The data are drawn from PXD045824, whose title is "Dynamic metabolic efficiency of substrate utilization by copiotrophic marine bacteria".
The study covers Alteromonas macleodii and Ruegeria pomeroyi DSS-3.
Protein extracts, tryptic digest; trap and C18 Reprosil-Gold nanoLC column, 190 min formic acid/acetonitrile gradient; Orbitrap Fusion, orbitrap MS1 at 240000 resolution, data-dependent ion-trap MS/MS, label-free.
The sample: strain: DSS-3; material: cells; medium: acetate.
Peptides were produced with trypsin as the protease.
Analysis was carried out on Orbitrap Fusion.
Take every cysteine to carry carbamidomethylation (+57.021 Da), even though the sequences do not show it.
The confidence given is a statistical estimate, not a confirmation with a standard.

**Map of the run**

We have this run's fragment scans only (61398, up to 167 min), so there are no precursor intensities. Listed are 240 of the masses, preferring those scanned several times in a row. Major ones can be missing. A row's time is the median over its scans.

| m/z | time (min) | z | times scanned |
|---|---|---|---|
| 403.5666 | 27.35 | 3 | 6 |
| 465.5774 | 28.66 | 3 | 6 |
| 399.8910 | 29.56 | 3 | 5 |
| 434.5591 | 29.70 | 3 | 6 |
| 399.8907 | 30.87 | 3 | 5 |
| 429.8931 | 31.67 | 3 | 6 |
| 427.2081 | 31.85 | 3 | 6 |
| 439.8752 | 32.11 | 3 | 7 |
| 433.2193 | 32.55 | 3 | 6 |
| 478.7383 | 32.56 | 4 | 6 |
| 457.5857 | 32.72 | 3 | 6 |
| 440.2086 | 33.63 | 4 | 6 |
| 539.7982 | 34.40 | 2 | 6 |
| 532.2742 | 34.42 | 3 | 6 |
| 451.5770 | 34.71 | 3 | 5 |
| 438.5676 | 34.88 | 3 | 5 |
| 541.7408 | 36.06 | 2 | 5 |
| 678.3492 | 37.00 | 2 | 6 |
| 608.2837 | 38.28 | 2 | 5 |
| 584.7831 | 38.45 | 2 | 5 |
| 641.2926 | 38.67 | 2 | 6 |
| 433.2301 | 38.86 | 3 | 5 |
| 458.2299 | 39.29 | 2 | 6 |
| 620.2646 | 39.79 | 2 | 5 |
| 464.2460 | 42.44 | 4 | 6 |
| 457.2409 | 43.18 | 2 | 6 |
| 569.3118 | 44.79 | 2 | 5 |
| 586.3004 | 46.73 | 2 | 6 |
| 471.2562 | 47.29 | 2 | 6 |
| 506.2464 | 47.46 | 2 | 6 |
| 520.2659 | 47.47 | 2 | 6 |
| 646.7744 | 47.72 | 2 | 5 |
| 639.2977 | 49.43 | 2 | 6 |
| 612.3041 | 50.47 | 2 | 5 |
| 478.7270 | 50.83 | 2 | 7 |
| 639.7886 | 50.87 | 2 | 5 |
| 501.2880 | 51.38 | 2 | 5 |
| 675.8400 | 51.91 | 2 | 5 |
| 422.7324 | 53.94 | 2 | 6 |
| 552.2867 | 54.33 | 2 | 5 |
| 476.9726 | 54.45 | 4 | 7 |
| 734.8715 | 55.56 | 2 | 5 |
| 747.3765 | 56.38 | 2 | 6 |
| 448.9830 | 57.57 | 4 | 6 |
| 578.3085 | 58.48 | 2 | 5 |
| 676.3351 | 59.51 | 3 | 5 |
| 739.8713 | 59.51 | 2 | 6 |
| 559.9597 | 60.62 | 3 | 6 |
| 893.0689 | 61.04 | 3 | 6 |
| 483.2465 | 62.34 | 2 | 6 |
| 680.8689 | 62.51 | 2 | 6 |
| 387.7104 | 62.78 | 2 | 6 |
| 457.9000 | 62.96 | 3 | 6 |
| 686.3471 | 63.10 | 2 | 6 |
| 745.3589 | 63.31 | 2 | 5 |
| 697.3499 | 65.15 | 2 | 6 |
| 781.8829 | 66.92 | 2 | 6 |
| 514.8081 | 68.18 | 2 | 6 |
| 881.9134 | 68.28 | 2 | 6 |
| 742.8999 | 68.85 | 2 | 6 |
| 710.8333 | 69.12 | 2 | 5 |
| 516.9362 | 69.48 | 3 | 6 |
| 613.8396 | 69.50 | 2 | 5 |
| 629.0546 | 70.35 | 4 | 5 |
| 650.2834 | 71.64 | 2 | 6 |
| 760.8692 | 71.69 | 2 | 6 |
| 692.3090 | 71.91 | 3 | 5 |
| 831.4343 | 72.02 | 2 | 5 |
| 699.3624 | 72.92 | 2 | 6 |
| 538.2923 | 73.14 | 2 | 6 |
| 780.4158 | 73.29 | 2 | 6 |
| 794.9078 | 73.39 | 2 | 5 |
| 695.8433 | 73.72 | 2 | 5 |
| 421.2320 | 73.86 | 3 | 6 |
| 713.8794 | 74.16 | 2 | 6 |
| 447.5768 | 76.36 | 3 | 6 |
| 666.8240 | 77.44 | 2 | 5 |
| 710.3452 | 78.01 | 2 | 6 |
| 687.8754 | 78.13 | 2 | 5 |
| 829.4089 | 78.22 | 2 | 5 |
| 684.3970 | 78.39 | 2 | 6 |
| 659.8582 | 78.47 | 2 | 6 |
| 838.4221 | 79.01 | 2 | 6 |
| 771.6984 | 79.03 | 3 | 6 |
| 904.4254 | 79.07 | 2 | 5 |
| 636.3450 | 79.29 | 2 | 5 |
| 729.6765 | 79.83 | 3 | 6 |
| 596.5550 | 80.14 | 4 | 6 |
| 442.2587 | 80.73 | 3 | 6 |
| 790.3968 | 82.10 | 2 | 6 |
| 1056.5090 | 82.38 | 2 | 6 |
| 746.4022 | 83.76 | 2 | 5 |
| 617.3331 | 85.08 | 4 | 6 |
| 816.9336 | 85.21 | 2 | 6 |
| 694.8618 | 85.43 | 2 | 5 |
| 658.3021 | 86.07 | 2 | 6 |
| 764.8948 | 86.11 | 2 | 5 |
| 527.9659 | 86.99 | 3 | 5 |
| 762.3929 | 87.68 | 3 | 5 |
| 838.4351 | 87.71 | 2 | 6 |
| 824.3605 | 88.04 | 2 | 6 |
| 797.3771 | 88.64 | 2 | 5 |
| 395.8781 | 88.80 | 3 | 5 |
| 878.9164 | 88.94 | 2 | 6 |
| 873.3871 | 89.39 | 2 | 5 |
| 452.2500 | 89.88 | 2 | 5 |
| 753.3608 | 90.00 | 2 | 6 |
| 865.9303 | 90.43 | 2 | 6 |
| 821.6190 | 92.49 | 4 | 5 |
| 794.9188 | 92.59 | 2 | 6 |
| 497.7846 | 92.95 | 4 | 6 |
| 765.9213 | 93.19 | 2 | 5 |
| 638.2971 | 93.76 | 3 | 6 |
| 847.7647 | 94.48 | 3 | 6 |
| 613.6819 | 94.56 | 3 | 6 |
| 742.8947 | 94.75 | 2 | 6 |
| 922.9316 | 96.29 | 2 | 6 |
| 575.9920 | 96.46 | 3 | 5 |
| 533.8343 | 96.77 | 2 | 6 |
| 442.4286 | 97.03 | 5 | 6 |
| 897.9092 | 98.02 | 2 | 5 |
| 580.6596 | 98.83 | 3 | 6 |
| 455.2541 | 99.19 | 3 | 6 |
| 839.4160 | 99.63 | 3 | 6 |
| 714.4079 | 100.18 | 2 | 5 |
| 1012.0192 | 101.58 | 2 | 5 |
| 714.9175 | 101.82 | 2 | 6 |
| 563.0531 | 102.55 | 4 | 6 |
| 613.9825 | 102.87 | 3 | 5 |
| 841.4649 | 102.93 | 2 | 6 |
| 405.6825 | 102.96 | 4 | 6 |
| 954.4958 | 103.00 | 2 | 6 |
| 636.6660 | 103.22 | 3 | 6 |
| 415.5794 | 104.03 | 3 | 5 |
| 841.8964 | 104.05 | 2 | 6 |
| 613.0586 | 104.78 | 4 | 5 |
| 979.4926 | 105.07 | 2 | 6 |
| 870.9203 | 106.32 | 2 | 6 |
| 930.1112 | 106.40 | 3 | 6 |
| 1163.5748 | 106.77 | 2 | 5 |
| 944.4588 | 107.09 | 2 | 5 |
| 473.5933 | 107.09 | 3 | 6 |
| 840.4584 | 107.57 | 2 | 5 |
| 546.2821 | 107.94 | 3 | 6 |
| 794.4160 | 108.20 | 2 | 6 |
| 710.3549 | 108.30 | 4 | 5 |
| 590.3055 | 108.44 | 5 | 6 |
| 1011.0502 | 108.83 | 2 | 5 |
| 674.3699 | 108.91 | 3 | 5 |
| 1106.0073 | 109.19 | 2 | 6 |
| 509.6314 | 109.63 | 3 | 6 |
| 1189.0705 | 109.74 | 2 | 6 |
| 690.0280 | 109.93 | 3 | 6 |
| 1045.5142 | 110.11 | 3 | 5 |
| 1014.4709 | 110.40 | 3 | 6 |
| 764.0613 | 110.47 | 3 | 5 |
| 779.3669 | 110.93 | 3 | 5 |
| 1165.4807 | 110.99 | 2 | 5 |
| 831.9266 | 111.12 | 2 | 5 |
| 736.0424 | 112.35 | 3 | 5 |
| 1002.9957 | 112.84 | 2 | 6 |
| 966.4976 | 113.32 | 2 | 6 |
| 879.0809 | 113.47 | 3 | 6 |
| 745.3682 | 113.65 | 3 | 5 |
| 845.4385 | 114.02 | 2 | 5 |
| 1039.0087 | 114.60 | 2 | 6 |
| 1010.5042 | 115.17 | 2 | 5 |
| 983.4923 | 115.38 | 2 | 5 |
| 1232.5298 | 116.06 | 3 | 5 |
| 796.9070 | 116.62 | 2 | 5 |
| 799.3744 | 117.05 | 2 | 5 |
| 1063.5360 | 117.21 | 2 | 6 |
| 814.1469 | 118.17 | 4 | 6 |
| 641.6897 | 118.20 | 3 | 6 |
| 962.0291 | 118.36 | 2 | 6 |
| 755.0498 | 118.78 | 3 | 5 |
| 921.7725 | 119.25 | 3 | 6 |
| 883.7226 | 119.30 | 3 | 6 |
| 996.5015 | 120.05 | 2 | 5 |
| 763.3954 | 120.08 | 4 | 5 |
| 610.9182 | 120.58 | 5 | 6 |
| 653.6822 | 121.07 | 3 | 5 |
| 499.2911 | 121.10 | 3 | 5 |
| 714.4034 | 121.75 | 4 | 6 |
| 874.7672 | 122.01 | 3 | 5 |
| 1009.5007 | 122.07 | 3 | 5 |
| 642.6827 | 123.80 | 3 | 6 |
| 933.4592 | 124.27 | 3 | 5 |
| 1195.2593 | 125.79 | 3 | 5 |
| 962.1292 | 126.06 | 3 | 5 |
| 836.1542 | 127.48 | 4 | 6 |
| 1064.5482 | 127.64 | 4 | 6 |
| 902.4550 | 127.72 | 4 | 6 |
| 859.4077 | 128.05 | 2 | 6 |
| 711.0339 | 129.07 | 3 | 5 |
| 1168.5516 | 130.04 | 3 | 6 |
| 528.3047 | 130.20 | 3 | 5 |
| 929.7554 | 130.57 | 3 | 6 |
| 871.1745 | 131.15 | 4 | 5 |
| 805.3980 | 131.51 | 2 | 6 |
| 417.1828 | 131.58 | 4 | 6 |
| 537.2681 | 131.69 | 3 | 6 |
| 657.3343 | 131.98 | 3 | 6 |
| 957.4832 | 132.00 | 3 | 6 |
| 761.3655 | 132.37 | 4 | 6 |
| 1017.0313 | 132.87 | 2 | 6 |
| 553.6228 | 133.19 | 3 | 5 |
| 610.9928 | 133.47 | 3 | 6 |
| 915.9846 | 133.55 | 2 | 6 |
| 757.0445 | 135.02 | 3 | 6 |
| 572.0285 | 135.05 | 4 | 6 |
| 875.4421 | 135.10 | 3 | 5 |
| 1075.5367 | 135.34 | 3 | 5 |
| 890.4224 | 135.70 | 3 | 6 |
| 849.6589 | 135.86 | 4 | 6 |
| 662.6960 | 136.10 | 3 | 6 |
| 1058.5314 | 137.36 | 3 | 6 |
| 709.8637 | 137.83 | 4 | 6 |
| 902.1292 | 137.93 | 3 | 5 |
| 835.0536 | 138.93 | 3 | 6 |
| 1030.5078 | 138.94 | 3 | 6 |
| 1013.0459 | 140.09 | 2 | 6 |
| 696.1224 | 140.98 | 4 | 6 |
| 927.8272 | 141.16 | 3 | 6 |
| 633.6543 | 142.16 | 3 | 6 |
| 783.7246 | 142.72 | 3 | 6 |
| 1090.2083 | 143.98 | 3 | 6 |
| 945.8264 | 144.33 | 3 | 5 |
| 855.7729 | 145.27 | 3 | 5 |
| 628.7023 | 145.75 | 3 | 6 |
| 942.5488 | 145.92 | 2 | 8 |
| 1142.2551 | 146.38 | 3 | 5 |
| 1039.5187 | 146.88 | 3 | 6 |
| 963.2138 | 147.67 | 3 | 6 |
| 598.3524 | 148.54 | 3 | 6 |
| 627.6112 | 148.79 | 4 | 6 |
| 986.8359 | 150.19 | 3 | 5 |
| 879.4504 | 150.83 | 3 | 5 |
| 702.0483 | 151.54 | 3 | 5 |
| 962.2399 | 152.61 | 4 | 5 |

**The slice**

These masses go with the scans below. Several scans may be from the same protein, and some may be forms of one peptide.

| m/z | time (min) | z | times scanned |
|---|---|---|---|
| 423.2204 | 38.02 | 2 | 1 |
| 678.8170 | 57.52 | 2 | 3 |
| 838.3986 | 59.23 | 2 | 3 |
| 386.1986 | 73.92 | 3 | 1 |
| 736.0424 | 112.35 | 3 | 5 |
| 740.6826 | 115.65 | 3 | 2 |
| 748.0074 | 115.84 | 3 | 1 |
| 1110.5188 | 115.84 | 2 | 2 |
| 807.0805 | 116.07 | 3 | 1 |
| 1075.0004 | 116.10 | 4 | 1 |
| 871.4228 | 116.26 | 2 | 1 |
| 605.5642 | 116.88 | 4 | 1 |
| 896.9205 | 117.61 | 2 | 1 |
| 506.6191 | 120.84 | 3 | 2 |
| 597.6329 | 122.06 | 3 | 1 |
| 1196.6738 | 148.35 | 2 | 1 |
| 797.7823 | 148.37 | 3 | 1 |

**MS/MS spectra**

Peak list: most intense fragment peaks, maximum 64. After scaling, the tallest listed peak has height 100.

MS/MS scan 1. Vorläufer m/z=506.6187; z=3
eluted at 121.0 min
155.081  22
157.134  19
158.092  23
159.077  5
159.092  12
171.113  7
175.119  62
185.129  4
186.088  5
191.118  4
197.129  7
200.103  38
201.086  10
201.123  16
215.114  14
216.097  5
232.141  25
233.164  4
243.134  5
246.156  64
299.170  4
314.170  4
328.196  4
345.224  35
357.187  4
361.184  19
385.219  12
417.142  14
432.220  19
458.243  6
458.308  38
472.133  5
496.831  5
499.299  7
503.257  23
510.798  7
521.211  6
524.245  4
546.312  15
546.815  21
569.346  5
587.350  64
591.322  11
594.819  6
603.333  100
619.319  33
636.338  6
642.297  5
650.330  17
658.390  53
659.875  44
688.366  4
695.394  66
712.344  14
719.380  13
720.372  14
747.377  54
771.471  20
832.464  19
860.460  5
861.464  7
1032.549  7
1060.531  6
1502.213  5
Possible sequences: no peptide assigned

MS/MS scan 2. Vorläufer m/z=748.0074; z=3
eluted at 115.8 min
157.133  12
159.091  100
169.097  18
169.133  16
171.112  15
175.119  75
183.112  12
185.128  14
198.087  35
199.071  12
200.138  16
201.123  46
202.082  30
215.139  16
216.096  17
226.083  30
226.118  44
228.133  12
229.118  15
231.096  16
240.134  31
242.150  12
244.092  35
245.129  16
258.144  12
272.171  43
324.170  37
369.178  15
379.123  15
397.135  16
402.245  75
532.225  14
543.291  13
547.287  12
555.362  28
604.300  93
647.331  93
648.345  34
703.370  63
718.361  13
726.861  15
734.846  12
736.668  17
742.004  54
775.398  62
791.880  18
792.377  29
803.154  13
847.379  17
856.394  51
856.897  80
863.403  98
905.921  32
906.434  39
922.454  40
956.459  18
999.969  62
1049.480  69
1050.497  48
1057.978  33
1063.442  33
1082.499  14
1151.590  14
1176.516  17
Possible sequences: not identified

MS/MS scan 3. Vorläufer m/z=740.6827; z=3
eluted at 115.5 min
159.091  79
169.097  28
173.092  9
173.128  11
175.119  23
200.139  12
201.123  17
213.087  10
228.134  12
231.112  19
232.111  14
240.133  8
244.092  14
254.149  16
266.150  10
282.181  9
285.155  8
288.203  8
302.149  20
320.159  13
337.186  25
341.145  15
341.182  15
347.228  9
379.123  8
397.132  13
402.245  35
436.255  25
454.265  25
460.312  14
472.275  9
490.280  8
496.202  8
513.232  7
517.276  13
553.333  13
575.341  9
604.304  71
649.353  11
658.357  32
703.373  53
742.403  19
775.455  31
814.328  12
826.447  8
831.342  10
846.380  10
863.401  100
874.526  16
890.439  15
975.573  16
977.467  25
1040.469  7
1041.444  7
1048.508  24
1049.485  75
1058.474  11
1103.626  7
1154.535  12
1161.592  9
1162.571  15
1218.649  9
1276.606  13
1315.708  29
Possible sequences:
- QDSTVENGLNLWCVSDNLR: 99%
From: Aspartate-semialdehyde dehydrogenase (asd, Q5LM52)
Explained peaks: 175.119 (y1), 288.203 (y2), 402.245 (y3), 517.276 (y4), 604.304 (y5), 703.373 (y6), 863.401 (y7), 1049.485 (y8), 1162.571 (y9), 1276.606 (y10), 244.092 (b2), 831.342 (b8), 1058.474 (b10), 846.380 (y7-NH3), 513.232 (b5-H2O), 814.328 (b8-NH3), 1040.469 (b10-H2O), 1041.444 (b10-NH3), 1154.535 (b11-NH3), 173.128 (internal-TV-CO), 200.139 (internal-LN-CO), 201.123 (internal-TV), 228.134 (internal-LN), 285.155 (internal-NGL), 159.091 (W immonium)

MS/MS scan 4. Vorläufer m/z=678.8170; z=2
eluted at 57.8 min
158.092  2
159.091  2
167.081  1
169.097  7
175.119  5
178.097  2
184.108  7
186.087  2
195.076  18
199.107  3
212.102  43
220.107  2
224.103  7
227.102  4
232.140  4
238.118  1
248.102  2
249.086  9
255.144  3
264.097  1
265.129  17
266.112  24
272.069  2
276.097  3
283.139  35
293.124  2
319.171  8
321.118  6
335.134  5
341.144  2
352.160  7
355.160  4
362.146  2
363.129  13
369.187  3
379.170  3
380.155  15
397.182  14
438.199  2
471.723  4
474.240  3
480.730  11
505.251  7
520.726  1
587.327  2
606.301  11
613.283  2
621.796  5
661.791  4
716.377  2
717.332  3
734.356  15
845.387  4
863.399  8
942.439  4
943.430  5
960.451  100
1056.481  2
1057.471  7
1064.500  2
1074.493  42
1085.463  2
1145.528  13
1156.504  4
Possible sequences:
- NPANPEQTWSGR: 99%
From: DNA-binding protein, H-NS family (SPO0367, Q5LXF9)
Explained peaks: 175.119 (y1), 232.140 (y2), 319.171 (y3), 505.251 (y4), 606.301 (y5), 734.356 (y6), 863.399 (y7), 960.451 (y8), 480.730 (y8(2+)), 1074.493 (y9), 1145.528 (y10), 621.796 (y11(2+)), 212.102 (b2), 283.139 (b3), 397.182 (b4), 158.092 (y1-NH3), 717.332 (y6-NH3), 845.387 (y7-H2O), 942.439 (y8-H2O), 943.430 (y8-NH3), 471.723 (y8-H2O(2+)), 1056.481 (y9-H2O), 1057.471 (y9-NH3), 613.283 (y11-NH3(2+)), 195.076 (b2-NH3), 265.129 (b3-H2O), 266.112 (b3-NH3), 379.170 (b4-H2O), 380.155 (b4-NH3), 184.108 (a2), 255.144 (a3), 369.187 (a4), 169.097 (internal-PA), 186.087 (internal-AN), 199.107 (internal-PE-CO), 227.102 (internal-PE), 341.144 (internal-NPE), 355.160 (internal-PEQ), 159.091 (W immonium)

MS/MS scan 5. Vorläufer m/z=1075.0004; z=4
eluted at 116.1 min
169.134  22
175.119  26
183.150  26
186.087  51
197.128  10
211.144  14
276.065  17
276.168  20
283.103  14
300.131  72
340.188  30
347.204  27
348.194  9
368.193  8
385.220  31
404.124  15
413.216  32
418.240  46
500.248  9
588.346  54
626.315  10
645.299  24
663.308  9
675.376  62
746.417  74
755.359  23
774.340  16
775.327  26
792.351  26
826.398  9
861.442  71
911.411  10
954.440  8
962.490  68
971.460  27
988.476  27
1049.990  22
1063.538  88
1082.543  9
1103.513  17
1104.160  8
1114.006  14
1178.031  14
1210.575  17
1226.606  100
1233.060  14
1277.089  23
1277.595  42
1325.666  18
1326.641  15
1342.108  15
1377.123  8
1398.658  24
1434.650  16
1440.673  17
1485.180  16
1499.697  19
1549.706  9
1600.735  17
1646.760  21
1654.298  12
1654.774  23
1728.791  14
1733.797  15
Possible sequences: unknown

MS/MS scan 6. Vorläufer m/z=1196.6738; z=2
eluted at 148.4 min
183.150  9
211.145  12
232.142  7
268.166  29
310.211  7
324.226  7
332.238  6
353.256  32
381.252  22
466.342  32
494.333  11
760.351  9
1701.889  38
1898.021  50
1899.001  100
Possible sequences:
- LGPLLPVPFTLADLALVGEAGDGR with an M+1 precursor: 90%
From: Phosphonate metabolism protein (SPO0475, Q5LW67)
Explained peaks: 232.142 (y2), 760.351 (y8), 1701.889 (y17), 1898.021 (y19), 268.166 (b3), 381.252 (b4), 494.333 (b5), 353.256 (a4), 466.342 (a5), 183.150 (internal-PL-CO), 211.145 (internal-PL)

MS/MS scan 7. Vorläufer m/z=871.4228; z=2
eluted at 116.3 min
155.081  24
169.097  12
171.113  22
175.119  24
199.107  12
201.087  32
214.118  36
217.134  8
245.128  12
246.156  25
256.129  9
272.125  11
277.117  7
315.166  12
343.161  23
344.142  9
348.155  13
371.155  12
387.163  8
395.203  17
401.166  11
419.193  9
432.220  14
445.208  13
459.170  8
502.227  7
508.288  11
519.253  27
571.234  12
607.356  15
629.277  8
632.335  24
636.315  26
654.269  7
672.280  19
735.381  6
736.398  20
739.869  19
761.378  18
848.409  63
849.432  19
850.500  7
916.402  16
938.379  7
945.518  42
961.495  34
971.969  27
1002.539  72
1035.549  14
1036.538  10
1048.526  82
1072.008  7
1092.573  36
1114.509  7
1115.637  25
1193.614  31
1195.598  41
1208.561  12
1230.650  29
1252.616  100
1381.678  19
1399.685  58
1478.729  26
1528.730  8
Possible sequences:
- AAAEFGFSLSELSGEAR: 99%
From: DNA-binding protein, H-NS family (SPO0367, Q5LXF9)
Explained peaks: 175.119 (y1), 246.156 (y2), 432.220 (y4), 519.253 (y5), 632.335 (y6), 761.378 (y7), 848.409 (y8), 961.495 (y9), 1048.526 (y10), 1195.598 (y11), 1252.616 (y12), 1399.685 (y13), 1528.730 (y14), 214.118 (b3), 343.161 (b4), 502.227 (y5-NH3), 1381.678 (y13-H2O), 315.166 (a4), 201.087 (internal-AE), 272.125 (internal-AAE), 277.117 (internal-EF), 348.155 (internal-AEF), 419.193 (internal-AAEF)

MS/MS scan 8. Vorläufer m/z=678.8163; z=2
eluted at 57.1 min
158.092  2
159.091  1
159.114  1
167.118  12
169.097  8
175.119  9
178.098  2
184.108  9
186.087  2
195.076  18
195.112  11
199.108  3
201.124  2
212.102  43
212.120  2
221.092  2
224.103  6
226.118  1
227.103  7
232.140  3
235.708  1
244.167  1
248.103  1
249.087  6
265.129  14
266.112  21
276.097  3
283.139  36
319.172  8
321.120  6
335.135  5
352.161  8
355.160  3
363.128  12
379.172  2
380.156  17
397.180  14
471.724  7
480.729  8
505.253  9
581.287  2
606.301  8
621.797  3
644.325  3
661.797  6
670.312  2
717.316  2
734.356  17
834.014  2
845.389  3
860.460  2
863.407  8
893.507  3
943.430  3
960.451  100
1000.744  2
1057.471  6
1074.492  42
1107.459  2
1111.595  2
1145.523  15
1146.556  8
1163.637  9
Same precursor as scan 4. Shared peaks include that scan's y5, y6, y7, y8, y8(2+), y9, y10 and y11(2+).
Possible sequences:
- NPANPEQTWSGR: 99%
From: DNA-binding protein, H-NS family (SPO0367, Q5LXF9)
Explained peaks: 175.119 (y1), 232.140 (y2), 319.172 (y3), 505.253 (y4), 606.301 (y5), 734.356 (y6), 863.407 (y7), 960.451 (y8), 480.729 (y8(2+)), 1074.492 (y9), 1145.523 (y10), 621.797 (y11(2+)), 212.102 (b2), 283.139 (b3), 397.180 (b4), 158.092 (y1-NH3), 845.389 (y7-H2O), 943.430 (y8-NH3), 471.724 (y8-H2O(2+)), 1057.471 (y9-NH3), 195.076 (b2-NH3), 265.129 (b3-H2O), 266.112 (b3-NH3), 379.172 (b4-H2O), 380.156 (b4-NH3), 184.108 (a2), 169.097 (internal-PA), 186.087 (internal-AN), 199.108 (internal-PE-CO), 227.103 (internal-PE), 355.160 (internal-PEQ), 159.091 (W immonium)

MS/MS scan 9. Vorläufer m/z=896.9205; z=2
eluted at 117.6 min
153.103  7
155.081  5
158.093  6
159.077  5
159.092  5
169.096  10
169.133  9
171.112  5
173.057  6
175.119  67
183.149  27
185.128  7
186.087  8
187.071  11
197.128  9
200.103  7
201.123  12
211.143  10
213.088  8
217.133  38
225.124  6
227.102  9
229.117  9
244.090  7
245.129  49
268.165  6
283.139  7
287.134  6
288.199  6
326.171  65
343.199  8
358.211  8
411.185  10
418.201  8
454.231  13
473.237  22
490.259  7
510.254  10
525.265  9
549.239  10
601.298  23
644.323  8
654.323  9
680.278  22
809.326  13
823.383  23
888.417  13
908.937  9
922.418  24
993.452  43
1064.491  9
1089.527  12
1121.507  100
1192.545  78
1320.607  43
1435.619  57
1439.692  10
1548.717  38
Possible sequences:
- FPLDQAGAALEMMQDR: 99%
From: Oxidoreductase, zinc-binding dehydrogenase family (SPO1969, Q5LS01)
Explained peaks: 175.119 (y1), 418.201 (y3), 549.239 (y4), 680.278 (y5), 809.326 (y6), 922.418 (y7), 993.452 (y8), 1064.491 (y9), 1121.507 (y10), 1192.545 (y11), 1320.607 (y12), 1435.619 (y13), 1548.717 (y14), 823.383 (y15(2+)), 245.129 (b2), 358.211 (b3), 473.237 (b4), 601.298 (b5), 158.093 (y1-NH3), 654.323 (b6-H2O), 217.133 (a2), 888.417 (prec-NH3(2+)), 183.149 (internal-PL-CO), 185.128 (internal-AL), 200.103 (internal-QA), 201.123 (internal-LD-CO), 211.143 (internal-PL), 229.117 (internal-LD), 244.090 (internal-DQ), 326.171 (internal-PLD), 454.231 (internal-PLDQ), 525.265 (internal-PLDQA)

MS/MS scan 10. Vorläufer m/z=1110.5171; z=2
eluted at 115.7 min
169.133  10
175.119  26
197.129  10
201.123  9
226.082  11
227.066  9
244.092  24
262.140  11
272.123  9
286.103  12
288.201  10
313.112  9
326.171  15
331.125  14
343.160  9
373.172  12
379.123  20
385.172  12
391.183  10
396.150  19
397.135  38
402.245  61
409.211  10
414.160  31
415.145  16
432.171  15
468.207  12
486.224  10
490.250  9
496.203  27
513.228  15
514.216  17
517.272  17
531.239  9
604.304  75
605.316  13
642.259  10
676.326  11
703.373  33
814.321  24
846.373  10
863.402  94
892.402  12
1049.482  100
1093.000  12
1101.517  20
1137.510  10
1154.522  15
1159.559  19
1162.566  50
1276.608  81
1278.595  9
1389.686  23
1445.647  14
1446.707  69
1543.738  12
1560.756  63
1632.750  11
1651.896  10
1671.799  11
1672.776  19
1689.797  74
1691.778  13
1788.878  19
Same neutral mass as scan 3, at another charge and at about the same time. Recurring here: scan 3's y3, y4, y5, y6, y7, y8, y9 and y10.
Possible sequences:
- QDSTVENGLNLWCVSDNLR: 99%
From: Aspartate-semialdehyde dehydrogenase (asd, Q5LM52)
Explained peaks: 175.119 (y1), 288.201 (y2), 402.245 (y3), 517.272 (y4), 604.304 (y5), 703.373 (y6), 863.402 (y7), 1049.482 (y8), 1162.566 (y9), 1276.608 (y10), 1389.686 (y11), 1446.707 (y12), 1560.756 (y13), 1689.797 (y14), 1788.878 (y15), 244.092 (b2), 331.125 (b3), 432.171 (b4), 531.239 (b5), 846.373 (y7-NH3), 1543.738 (y13-NH3), 1671.799 (y14-H2O), 1672.776 (y14-NH3), 226.082 (b2-H2O), 227.066 (b2-NH3), 313.112 (b3-H2O), 414.160 (b4-H2O), 415.145 (b4-NH3), 513.228 (b5-H2O), 514.216 (b5-NH3), 814.321 (b8-NH3), 1154.522 (b11-NH3), 1101.517 (prec-H2O(2+)), 201.123 (internal-TV), 343.160 (internal-VEN)

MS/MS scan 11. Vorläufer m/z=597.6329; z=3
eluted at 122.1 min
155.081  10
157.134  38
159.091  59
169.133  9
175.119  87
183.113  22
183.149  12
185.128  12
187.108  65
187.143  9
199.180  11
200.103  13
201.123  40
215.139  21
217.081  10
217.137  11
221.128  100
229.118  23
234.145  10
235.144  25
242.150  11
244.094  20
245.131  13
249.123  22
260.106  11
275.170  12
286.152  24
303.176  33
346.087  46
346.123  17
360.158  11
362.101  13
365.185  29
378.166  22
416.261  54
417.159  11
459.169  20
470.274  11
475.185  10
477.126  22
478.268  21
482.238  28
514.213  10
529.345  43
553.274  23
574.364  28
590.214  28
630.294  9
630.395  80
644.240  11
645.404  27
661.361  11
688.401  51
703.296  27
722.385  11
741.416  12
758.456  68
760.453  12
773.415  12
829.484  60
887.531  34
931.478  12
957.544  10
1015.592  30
Possible sequences:
- LDDDMLMQAQTLLQR: 99%
From: Phosphonate metabolism protein (SPO0475, Q5LW67)
Explained peaks: 175.119 (y1), 303.176 (y2), 416.261 (y3), 529.345 (y4), 630.395 (y5), 758.456 (y6), 829.484 (y7), 957.544 (y8), 229.118 (b2), 459.169 (b4), 590.214 (b5), 703.296 (b6), 286.152 (y2-NH3), 741.416 (y6-NH3), 470.274 (y8-H2O(2+)), 201.123 (a2), 346.087 (internal-DDD), 360.158 (internal-DML), 362.101 (internal-DDM), 475.185 (internal-DDML), 477.126 (internal-DDDM)

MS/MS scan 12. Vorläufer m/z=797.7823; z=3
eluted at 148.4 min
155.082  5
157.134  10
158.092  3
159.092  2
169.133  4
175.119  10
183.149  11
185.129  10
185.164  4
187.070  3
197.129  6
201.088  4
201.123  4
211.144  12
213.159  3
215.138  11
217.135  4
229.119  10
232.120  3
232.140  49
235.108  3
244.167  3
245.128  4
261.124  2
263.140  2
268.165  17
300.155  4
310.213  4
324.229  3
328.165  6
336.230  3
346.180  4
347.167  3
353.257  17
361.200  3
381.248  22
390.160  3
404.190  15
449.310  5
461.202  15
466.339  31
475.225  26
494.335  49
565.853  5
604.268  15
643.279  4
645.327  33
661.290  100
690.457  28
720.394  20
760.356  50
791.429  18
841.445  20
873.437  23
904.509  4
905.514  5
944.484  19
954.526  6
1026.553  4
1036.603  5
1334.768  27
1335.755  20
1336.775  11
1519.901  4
Possible sequences:
- LGPLLPVPFTLADLALVGEAGDGR: 99%
From: Phosphonate metabolism protein (SPO0475, Q5LW67)
Explained peaks: 175.119 (y1), 232.140 (y2), 347.167 (y3), 404.190 (y4), 475.225 (y5), 604.268 (y6), 661.290 (y7), 760.356 (y8), 873.437 (y9), 944.484 (y10), 268.165 (b3), 381.248 (b4), 494.335 (b5), 690.457 (b7), 1334.768 (b13), 158.092 (y1-NH3), 643.279 (y7-H2O), 353.257 (a4), 466.339 (a5), 155.082 (internal-GP), 157.134 (internal-LA-CO), 169.133 (internal-PV-CO), 183.149 (internal-PL-CO), 185.129 (internal-LA), 185.164 (internal-LV-CO), 187.070 (internal-AD), 197.129 (internal-PV), 201.088 (internal-EA), 201.123 (internal-DL-CO), 211.144 (internal-PL), 213.159 (internal-LV), 215.138 (internal-TL), 217.135 (internal-PF-CO), 229.119 (internal-DL), 245.128 (internal-PF), 300.155 (internal-LAD), 310.213 (internal-LPV), 324.229 (internal-PLL), 645.327 (internal-PFTLAD)

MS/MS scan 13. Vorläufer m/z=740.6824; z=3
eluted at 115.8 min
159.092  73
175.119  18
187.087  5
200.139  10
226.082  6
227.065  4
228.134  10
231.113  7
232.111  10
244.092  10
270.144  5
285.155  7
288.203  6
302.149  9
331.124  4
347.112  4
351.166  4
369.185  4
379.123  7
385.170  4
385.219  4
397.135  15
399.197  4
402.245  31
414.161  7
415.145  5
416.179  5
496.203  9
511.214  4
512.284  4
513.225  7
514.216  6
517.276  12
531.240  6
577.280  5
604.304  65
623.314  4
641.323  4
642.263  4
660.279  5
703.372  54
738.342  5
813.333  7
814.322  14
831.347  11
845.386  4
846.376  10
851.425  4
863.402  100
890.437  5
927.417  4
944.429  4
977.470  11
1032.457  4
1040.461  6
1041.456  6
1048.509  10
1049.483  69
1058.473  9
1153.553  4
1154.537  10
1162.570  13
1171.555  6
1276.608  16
The same precursor as scan 3 and at about the same time. The peaks in common include scan 3's y3, y4, y5, y6, y7, y8, y9 and y10.
Possible sequences:
- QDSTVENGLNLWCVSDNLR: 99%
From: Aspartate-semialdehyde dehydrogenase (asd, Q5LM52)
Explained peaks: 175.119 (y1), 288.203 (y2), 402.245 (y3), 517.276 (y4), 604.304 (y5), 703.372 (y6), 863.402 (y7), 1049.483 (y8), 1162.570 (y9), 1276.608 (y10), 244.092 (b2), 331.124 (b3), 531.240 (b5), 660.279 (b6), 831.347 (b8), 944.429 (b9), 1058.473 (b10), 1171.555 (b11), 385.219 (y3-NH3), 845.386 (y7-H2O), 846.376 (y7-NH3), 1032.457 (y8-NH3), 226.082 (b2-H2O), 227.065 (b2-NH3), 414.161 (b4-H2O), 415.145 (b4-NH3), 513.225 (b5-H2O), 514.216 (b5-NH3), 813.333 (b8-H2O), 814.322 (b8-NH3), 1040.461 (b10-H2O), 1041.456 (b10-NH3), 1153.553 (b11-H2O), 1154.537 (b11-NH3), 200.139 (internal-LN-CO), 228.134 (internal-LN), 285.155 (internal-NGL), 399.197 (internal-NGLN), 416.179 (internal-VSDN), 159.092 (W immonium)

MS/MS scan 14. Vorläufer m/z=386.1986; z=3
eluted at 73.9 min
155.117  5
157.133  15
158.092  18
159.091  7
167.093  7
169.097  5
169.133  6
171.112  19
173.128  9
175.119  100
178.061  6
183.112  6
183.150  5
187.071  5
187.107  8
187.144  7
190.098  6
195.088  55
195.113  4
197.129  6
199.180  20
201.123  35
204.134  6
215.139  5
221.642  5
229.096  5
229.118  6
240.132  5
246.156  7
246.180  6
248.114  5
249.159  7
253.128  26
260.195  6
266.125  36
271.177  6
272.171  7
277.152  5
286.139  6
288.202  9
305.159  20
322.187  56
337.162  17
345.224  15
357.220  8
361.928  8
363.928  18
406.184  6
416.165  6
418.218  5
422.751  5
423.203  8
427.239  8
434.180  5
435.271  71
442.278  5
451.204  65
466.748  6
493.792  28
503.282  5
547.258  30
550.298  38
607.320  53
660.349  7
Possible sequences:
- GHAANVGDLFR: 99%
From: Oxidoreductase, zinc-binding dehydrogenase family (SPO1969, Q5LS01)
Explained peaks: 175.119 (y1), 322.187 (y2), 435.271 (y3), 550.298 (y4), 607.320 (y5), 195.088 (b2), 266.125 (b3), 337.162 (b4), 451.204 (b5), 158.092 (y1-NH3), 305.159 (y2-NH3), 248.114 (b3-H2O), 434.180 (b5-NH3), 167.093 (a2), 201.123 (internal-DL-CO), 229.118 (internal-DL), 286.139 (internal-GDL)

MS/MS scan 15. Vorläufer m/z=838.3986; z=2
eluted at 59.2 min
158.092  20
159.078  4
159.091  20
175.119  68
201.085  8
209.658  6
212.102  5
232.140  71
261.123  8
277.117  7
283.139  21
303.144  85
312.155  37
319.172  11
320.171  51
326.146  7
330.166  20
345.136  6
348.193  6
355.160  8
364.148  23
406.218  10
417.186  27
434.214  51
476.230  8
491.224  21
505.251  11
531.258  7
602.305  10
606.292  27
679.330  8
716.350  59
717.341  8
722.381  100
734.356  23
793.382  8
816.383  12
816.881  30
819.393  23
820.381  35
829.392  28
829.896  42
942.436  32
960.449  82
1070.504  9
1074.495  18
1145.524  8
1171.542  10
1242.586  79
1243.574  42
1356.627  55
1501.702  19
Relative to scan 4, this peptide measures about 319.16 Da heavier. Shared peaks include scan 4's y2, y3, y4, y5, y6, y8, y9 and y10. Shifted by that mass: scan 4's b3 to 602.305 (b5 here), b4 to 716.350 (b6 here).
Possible sequences:
- YRNPANPEQTWSGR: 99%
From: DNA-binding protein, H-NS family (SPO0367, Q5LXF9)
Explained peaks: 175.119 (y1), 232.140 (y2), 319.172 (y3), 505.251 (y4), 606.292 (y5), 734.356 (y6), 960.449 (y8), 1074.495 (y9), 1145.524 (y10), 1242.586 (y11), 1356.627 (y12), 320.171 (b2), 434.214 (b3), 602.305 (b5), 716.350 (b6), 942.436 (b8), 1070.504 (b9), 1171.542 (b10), 158.092 (y1-NH3), 303.144 (b2-NH3), 417.186 (b3-NH3), 406.218 (a3), 829.392 (prec-H2O(2+)), 829.896 (prec-NH3(2+)), 212.102 (internal-NP), 283.139 (internal-NPA), 355.160 (internal-PEQ), 159.091 (W immonium)

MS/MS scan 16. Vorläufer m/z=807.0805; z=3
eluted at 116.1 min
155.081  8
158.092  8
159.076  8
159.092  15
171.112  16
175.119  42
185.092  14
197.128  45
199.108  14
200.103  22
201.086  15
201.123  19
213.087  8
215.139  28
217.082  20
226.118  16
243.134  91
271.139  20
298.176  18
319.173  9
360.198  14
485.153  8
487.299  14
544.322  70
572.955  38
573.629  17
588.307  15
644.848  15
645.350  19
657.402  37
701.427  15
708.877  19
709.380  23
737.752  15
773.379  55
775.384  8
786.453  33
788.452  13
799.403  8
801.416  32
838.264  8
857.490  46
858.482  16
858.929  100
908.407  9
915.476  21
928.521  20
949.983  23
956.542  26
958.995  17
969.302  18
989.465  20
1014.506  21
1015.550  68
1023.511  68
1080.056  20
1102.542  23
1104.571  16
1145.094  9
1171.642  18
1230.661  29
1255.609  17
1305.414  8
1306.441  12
Possible sequences:
- GRKPQWVHDAIQGGADISELEI: 90%
From: DNA-binding protein, H-NS family (SPO0367, Q5LXF9)
Explained peaks: 1104.571 (b9), 588.307 (b10(2+)), 644.848 (b11(2+)), 708.877 (b12(2+)), 801.416 (b15(2+)), 858.929 (b16(2+)), 915.476 (b17(2+)), 958.995 (b18(2+)), 1023.511 (b19(2+)), 1080.056 (b20(2+)), 243.134 (y2-H2O), 775.384 (y15-H2O(2+)), 949.983 (b18-H2O(2+)), 1014.506 (b19-H2O(2+)), 159.092 (W immonium), 645.350 (b11(2+) iso1), 709.380 (b12(2+) iso1)

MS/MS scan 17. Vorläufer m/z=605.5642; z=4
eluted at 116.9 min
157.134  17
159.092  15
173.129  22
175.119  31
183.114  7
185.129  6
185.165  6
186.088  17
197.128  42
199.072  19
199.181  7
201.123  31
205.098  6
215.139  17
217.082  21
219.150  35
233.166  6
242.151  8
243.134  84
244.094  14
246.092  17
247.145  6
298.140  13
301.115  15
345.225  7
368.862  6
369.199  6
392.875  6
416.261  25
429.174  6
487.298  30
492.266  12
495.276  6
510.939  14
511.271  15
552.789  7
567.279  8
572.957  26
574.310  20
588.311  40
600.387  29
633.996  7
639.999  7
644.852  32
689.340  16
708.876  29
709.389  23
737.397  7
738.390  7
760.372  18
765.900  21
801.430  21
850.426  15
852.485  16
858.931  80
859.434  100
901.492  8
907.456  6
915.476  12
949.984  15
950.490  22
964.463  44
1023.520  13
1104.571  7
Same neutral mass as scan 16, in a different charge state. Shared peaks include scan 16's b9, b10(2+), b11(2+), b12(2+), b15(2+), b16(2+), b17(2+) and b19(2+).
Possible sequences:
- GRKPQWVHDAIQGGADISELEI: 99%
From: DNA-binding protein, H-NS family (SPO0367, Q5LXF9)
Explained peaks: 852.485 (b7), 495.276 (b8(2+)), 1104.571 (b9), 552.789 (b9(2+)), 368.862 (b9(3+)), 588.311 (b10(2+)), 644.852 (b11(2+)), 708.876 (b12(2+)), 737.397 (b13(2+)), 765.900 (b14(2+)), 510.939 (b14(3+)), 801.430 (b15(2+)), 858.931 (b16(2+)), 572.957 (b16(3+)), 915.476 (b17(2+)), 1023.520 (b19(2+)), 243.134 (y2-H2O), 850.426 (b16-NH3(2+)), 949.984 (b18-H2O(2+)), 950.490 (b18-NH3(2+)), 244.094 (internal-GAD), 511.271 (internal-PQWV), 159.092 (W immonium), 369.199 (b9(3+) iso1), 859.434 (b16(2+) iso1)
Probable co-eluting peptide: AGGDWEAVQDSVLAAGLR, 3+, precursor 605.64. Ions: 175.119 (y1), 186.088 (b3), 301.115 (b4), 345.225 (y3), 416.261 (y4), 487.298 (y5), 600.387 (y6)

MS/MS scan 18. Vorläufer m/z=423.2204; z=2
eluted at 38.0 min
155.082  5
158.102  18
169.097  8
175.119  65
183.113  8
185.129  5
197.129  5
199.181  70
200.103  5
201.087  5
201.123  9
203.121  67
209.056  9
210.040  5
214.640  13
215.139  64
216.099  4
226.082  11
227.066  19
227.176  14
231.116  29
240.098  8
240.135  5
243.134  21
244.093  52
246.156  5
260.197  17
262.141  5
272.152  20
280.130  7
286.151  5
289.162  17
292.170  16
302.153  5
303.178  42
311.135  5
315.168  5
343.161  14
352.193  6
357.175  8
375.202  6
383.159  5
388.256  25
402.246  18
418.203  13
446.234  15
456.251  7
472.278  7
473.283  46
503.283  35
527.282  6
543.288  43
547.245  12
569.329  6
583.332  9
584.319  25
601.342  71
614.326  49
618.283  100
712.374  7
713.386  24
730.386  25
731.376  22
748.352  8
Possible sequences:
- DQVDGAIK: 70%
- MVAPAAER with an M+1 precursor: 10%
- something else: 20%
From: DNA-binding protein, H-NS family (SPO0367, Q5LXF9), if the peptide is right
Explained peaks (best match): 260.197 (y2), 388.256 (y4), 503.283 (y5), 244.093 (b2), 343.161 (b3), 713.386 (y7-NH3), 226.082 (b2-H2O), 227.066 (b2-NH3), 216.099 (a2), 315.168 (a3)
Probable co-eluting peptide: LIAEDGAR, 2+, precursor 422.73. Ions: 175.119 (y1), 227.176 (b2), 246.156 (y2), 303.178 (y3), 418.203 (y4), 547.245 (y5), 618.283 (y6)

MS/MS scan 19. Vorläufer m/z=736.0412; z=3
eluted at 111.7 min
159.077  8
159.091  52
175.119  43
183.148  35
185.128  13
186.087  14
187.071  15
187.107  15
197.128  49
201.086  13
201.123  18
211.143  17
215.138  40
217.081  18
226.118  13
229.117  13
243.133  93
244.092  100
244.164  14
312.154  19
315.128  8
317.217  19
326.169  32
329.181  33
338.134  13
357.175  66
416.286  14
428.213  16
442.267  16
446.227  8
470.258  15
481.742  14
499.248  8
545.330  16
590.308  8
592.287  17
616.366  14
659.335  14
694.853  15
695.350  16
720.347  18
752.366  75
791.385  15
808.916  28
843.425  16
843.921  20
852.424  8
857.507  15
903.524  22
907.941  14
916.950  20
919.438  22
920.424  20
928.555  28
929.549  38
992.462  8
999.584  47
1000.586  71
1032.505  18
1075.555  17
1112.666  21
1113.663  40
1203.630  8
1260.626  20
Compared with scan 16, this peptide measures about 213.12 Da lighter. Moved by the same mass, divided by the ion's charge: scan 16's b10(2+) to 481.742 (b8(2+) here), b15(2+) to 694.853 (b13(2+) here), b16(2+) to 752.366 (b14(2+) here), b17(2+) to 808.916 (b15(2+) here), b18(2+) to 852.424 (b16(2+) here).
Possible sequences:
- KPQWVHDAIQGGADISELEI: 99%
From: DNA-binding protein, H-NS family (SPO0367, Q5LXF9)
Explained peaks: 590.308 (y5), 446.227 (b7(2+)), 481.742 (b8(2+)), 1075.555 (b9), 1203.630 (b10), 1260.626 (b11), 659.335 (b12(2+)), 694.853 (b13(2+)), 752.366 (b14(2+)), 808.916 (b15(2+)), 852.424 (b16(2+)), 916.950 (b17(2+)), 243.133 (y2-H2O), 843.425 (b16-H2O(2+)), 843.921 (b16-NH3(2+)), 907.941 (b17-H2O(2+)), 186.087 (internal-GGA), 428.213 (internal-DAIQ), 159.091 (W immonium), 695.350 (b13(2+) iso1)
Probable co-eluting peptide: GGEIIAAQLAEVGIK, 2+, precursor 734.92. Ions: 244.092 (b3), 317.217 (y3), 357.175 (b4), 416.286 (y4), 470.258 (b5), 545.330 (y5), 616.366 (y6), 857.507 (y8), 999.584 (y10), 1112.666 (y11)

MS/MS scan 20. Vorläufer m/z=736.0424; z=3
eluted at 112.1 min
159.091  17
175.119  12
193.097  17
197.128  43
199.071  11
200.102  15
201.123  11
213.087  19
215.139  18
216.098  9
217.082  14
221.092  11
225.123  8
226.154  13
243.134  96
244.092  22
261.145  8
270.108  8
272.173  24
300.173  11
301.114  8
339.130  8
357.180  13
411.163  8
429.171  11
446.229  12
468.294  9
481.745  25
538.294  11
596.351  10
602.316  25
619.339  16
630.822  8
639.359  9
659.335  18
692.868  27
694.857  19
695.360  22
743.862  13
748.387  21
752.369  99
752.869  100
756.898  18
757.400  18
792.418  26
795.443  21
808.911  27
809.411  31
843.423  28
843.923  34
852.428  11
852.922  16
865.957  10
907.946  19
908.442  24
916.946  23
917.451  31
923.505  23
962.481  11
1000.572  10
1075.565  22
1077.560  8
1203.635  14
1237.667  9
The same precursor as scan 19 and at about the same time. Recurring here: that scan's b9, b10, b12(2+), b13(2+), b14(2+), b15(2+), b16(2+) and b17(2+).
Possible sequences:
- KPQWVHDAIQGGADISELEI: 99%
From: DNA-binding protein, H-NS family (SPO0367, Q5LXF9)
Explained peaks: 261.145 (y2), 226.154 (b2), 639.359 (b5), 446.229 (b7(2+)), 962.481 (b8), 481.745 (b8(2+)), 1075.565 (b9), 1203.635 (b10), 602.316 (b10(2+)), 630.822 (b11(2+)), 659.335 (b12(2+)), 694.857 (b13(2+)), 752.369 (b14(2+)), 808.911 (b15(2+)), 852.428 (b16(2+)), 916.946 (b17(2+)), 243.134 (y2-H2O), 743.862 (b14-NH3(2+)), 843.423 (b16-H2O(2+)), 907.946 (b17-H2O(2+)), 908.442 (b17-NH3(2+)), 199.071 (internal-SE-H2O), 201.123 (internal-IS), 217.082 (internal-SE), 244.092 (internal-GAD), 301.114 (internal-GGAD), 159.091 (W immonium), 695.360 (b13(2+) iso1), 752.869 (b14(2+) iso1), 809.411 (b15(2+) iso1), 843.923 (b16-H2O(2+) iso1), 917.451 (b17(2+) iso1)

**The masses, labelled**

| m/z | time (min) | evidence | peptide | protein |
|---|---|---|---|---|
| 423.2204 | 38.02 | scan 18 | DQVDGAIK (uncertain) | DNA-binding protein, H-NS family (Q5LXF9), if the peptide is right |
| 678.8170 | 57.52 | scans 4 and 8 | NPANPEQTWSGR | DNA-binding protein, H-NS family (Q5LXF9) |
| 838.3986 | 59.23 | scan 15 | YRNPANPEQTWSGR | DNA-binding protein, H-NS family (Q5LXF9) |
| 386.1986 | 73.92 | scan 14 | GHAANVGDLFR | Oxidoreductase, zinc-binding dehydrogenase family (Q5LS01) |
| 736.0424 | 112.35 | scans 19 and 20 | KPQWVHDAIQGGADISELEI | DNA-binding protein, H-NS family (Q5LXF9) |
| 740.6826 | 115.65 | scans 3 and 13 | QDSTVENGLNLWCVSDNLR | asd |
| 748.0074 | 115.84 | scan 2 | unlabelled | - |
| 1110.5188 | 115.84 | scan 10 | QDSTVENGLNLWCVSDNLR | asd |
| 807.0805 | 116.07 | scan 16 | GRKPQWVHDAIQGGADISELEI | DNA-binding protein, H-NS family (Q5LXF9) |
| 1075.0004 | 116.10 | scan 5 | unlabelled | - |
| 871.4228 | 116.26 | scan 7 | AAAEFGFSLSELSGEAR | DNA-binding protein, H-NS family (Q5LXF9) |
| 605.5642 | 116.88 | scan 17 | GRKPQWVHDAIQGGADISELEI | DNA-binding protein, H-NS family (Q5LXF9) |
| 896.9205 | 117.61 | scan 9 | FPLDQAGAALEMMQDR | Oxidoreductase, zinc-binding dehydrogenase family (Q5LS01) |
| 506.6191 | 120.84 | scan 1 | unlabelled | - |
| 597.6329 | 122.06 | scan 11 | LDDDMLMQAQTLLQR | Phosphonate metabolism protein (Q5LW67) |
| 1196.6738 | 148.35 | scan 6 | LGPLLPVPFTLADLALVGEAGDGR with an M+1 precursor | Phosphonate metabolism protein (Q5LW67) |
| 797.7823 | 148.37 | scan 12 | LGPLLPVPFTLADLALVGEAGDGR | Phosphonate metabolism protein (Q5LW67) |

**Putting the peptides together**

- Scans 4, 7, 8, 15, 16, 17, 19 and 20: 5 peptides of DNA-binding protein, H-NS family (SPO0367, Q5LXF9). These scans cover residues 42-58 and 70-105 of its 105 residues. Scan 18 may belong here too.
- Scans 6, 11 and 12: 2 peptides of Phosphonate metabolism protein (SPO0475, Q5LW67). These scans cover residues 177-191 and 193-216 of its 227 residues.
- Scans 9 and 14: 2 peptides of Oxidoreductase, zinc-binding dehydrogenase family (SPO1969, Q5LS01). These scans cover residues 280-290 and 305-320 of its 330 residues.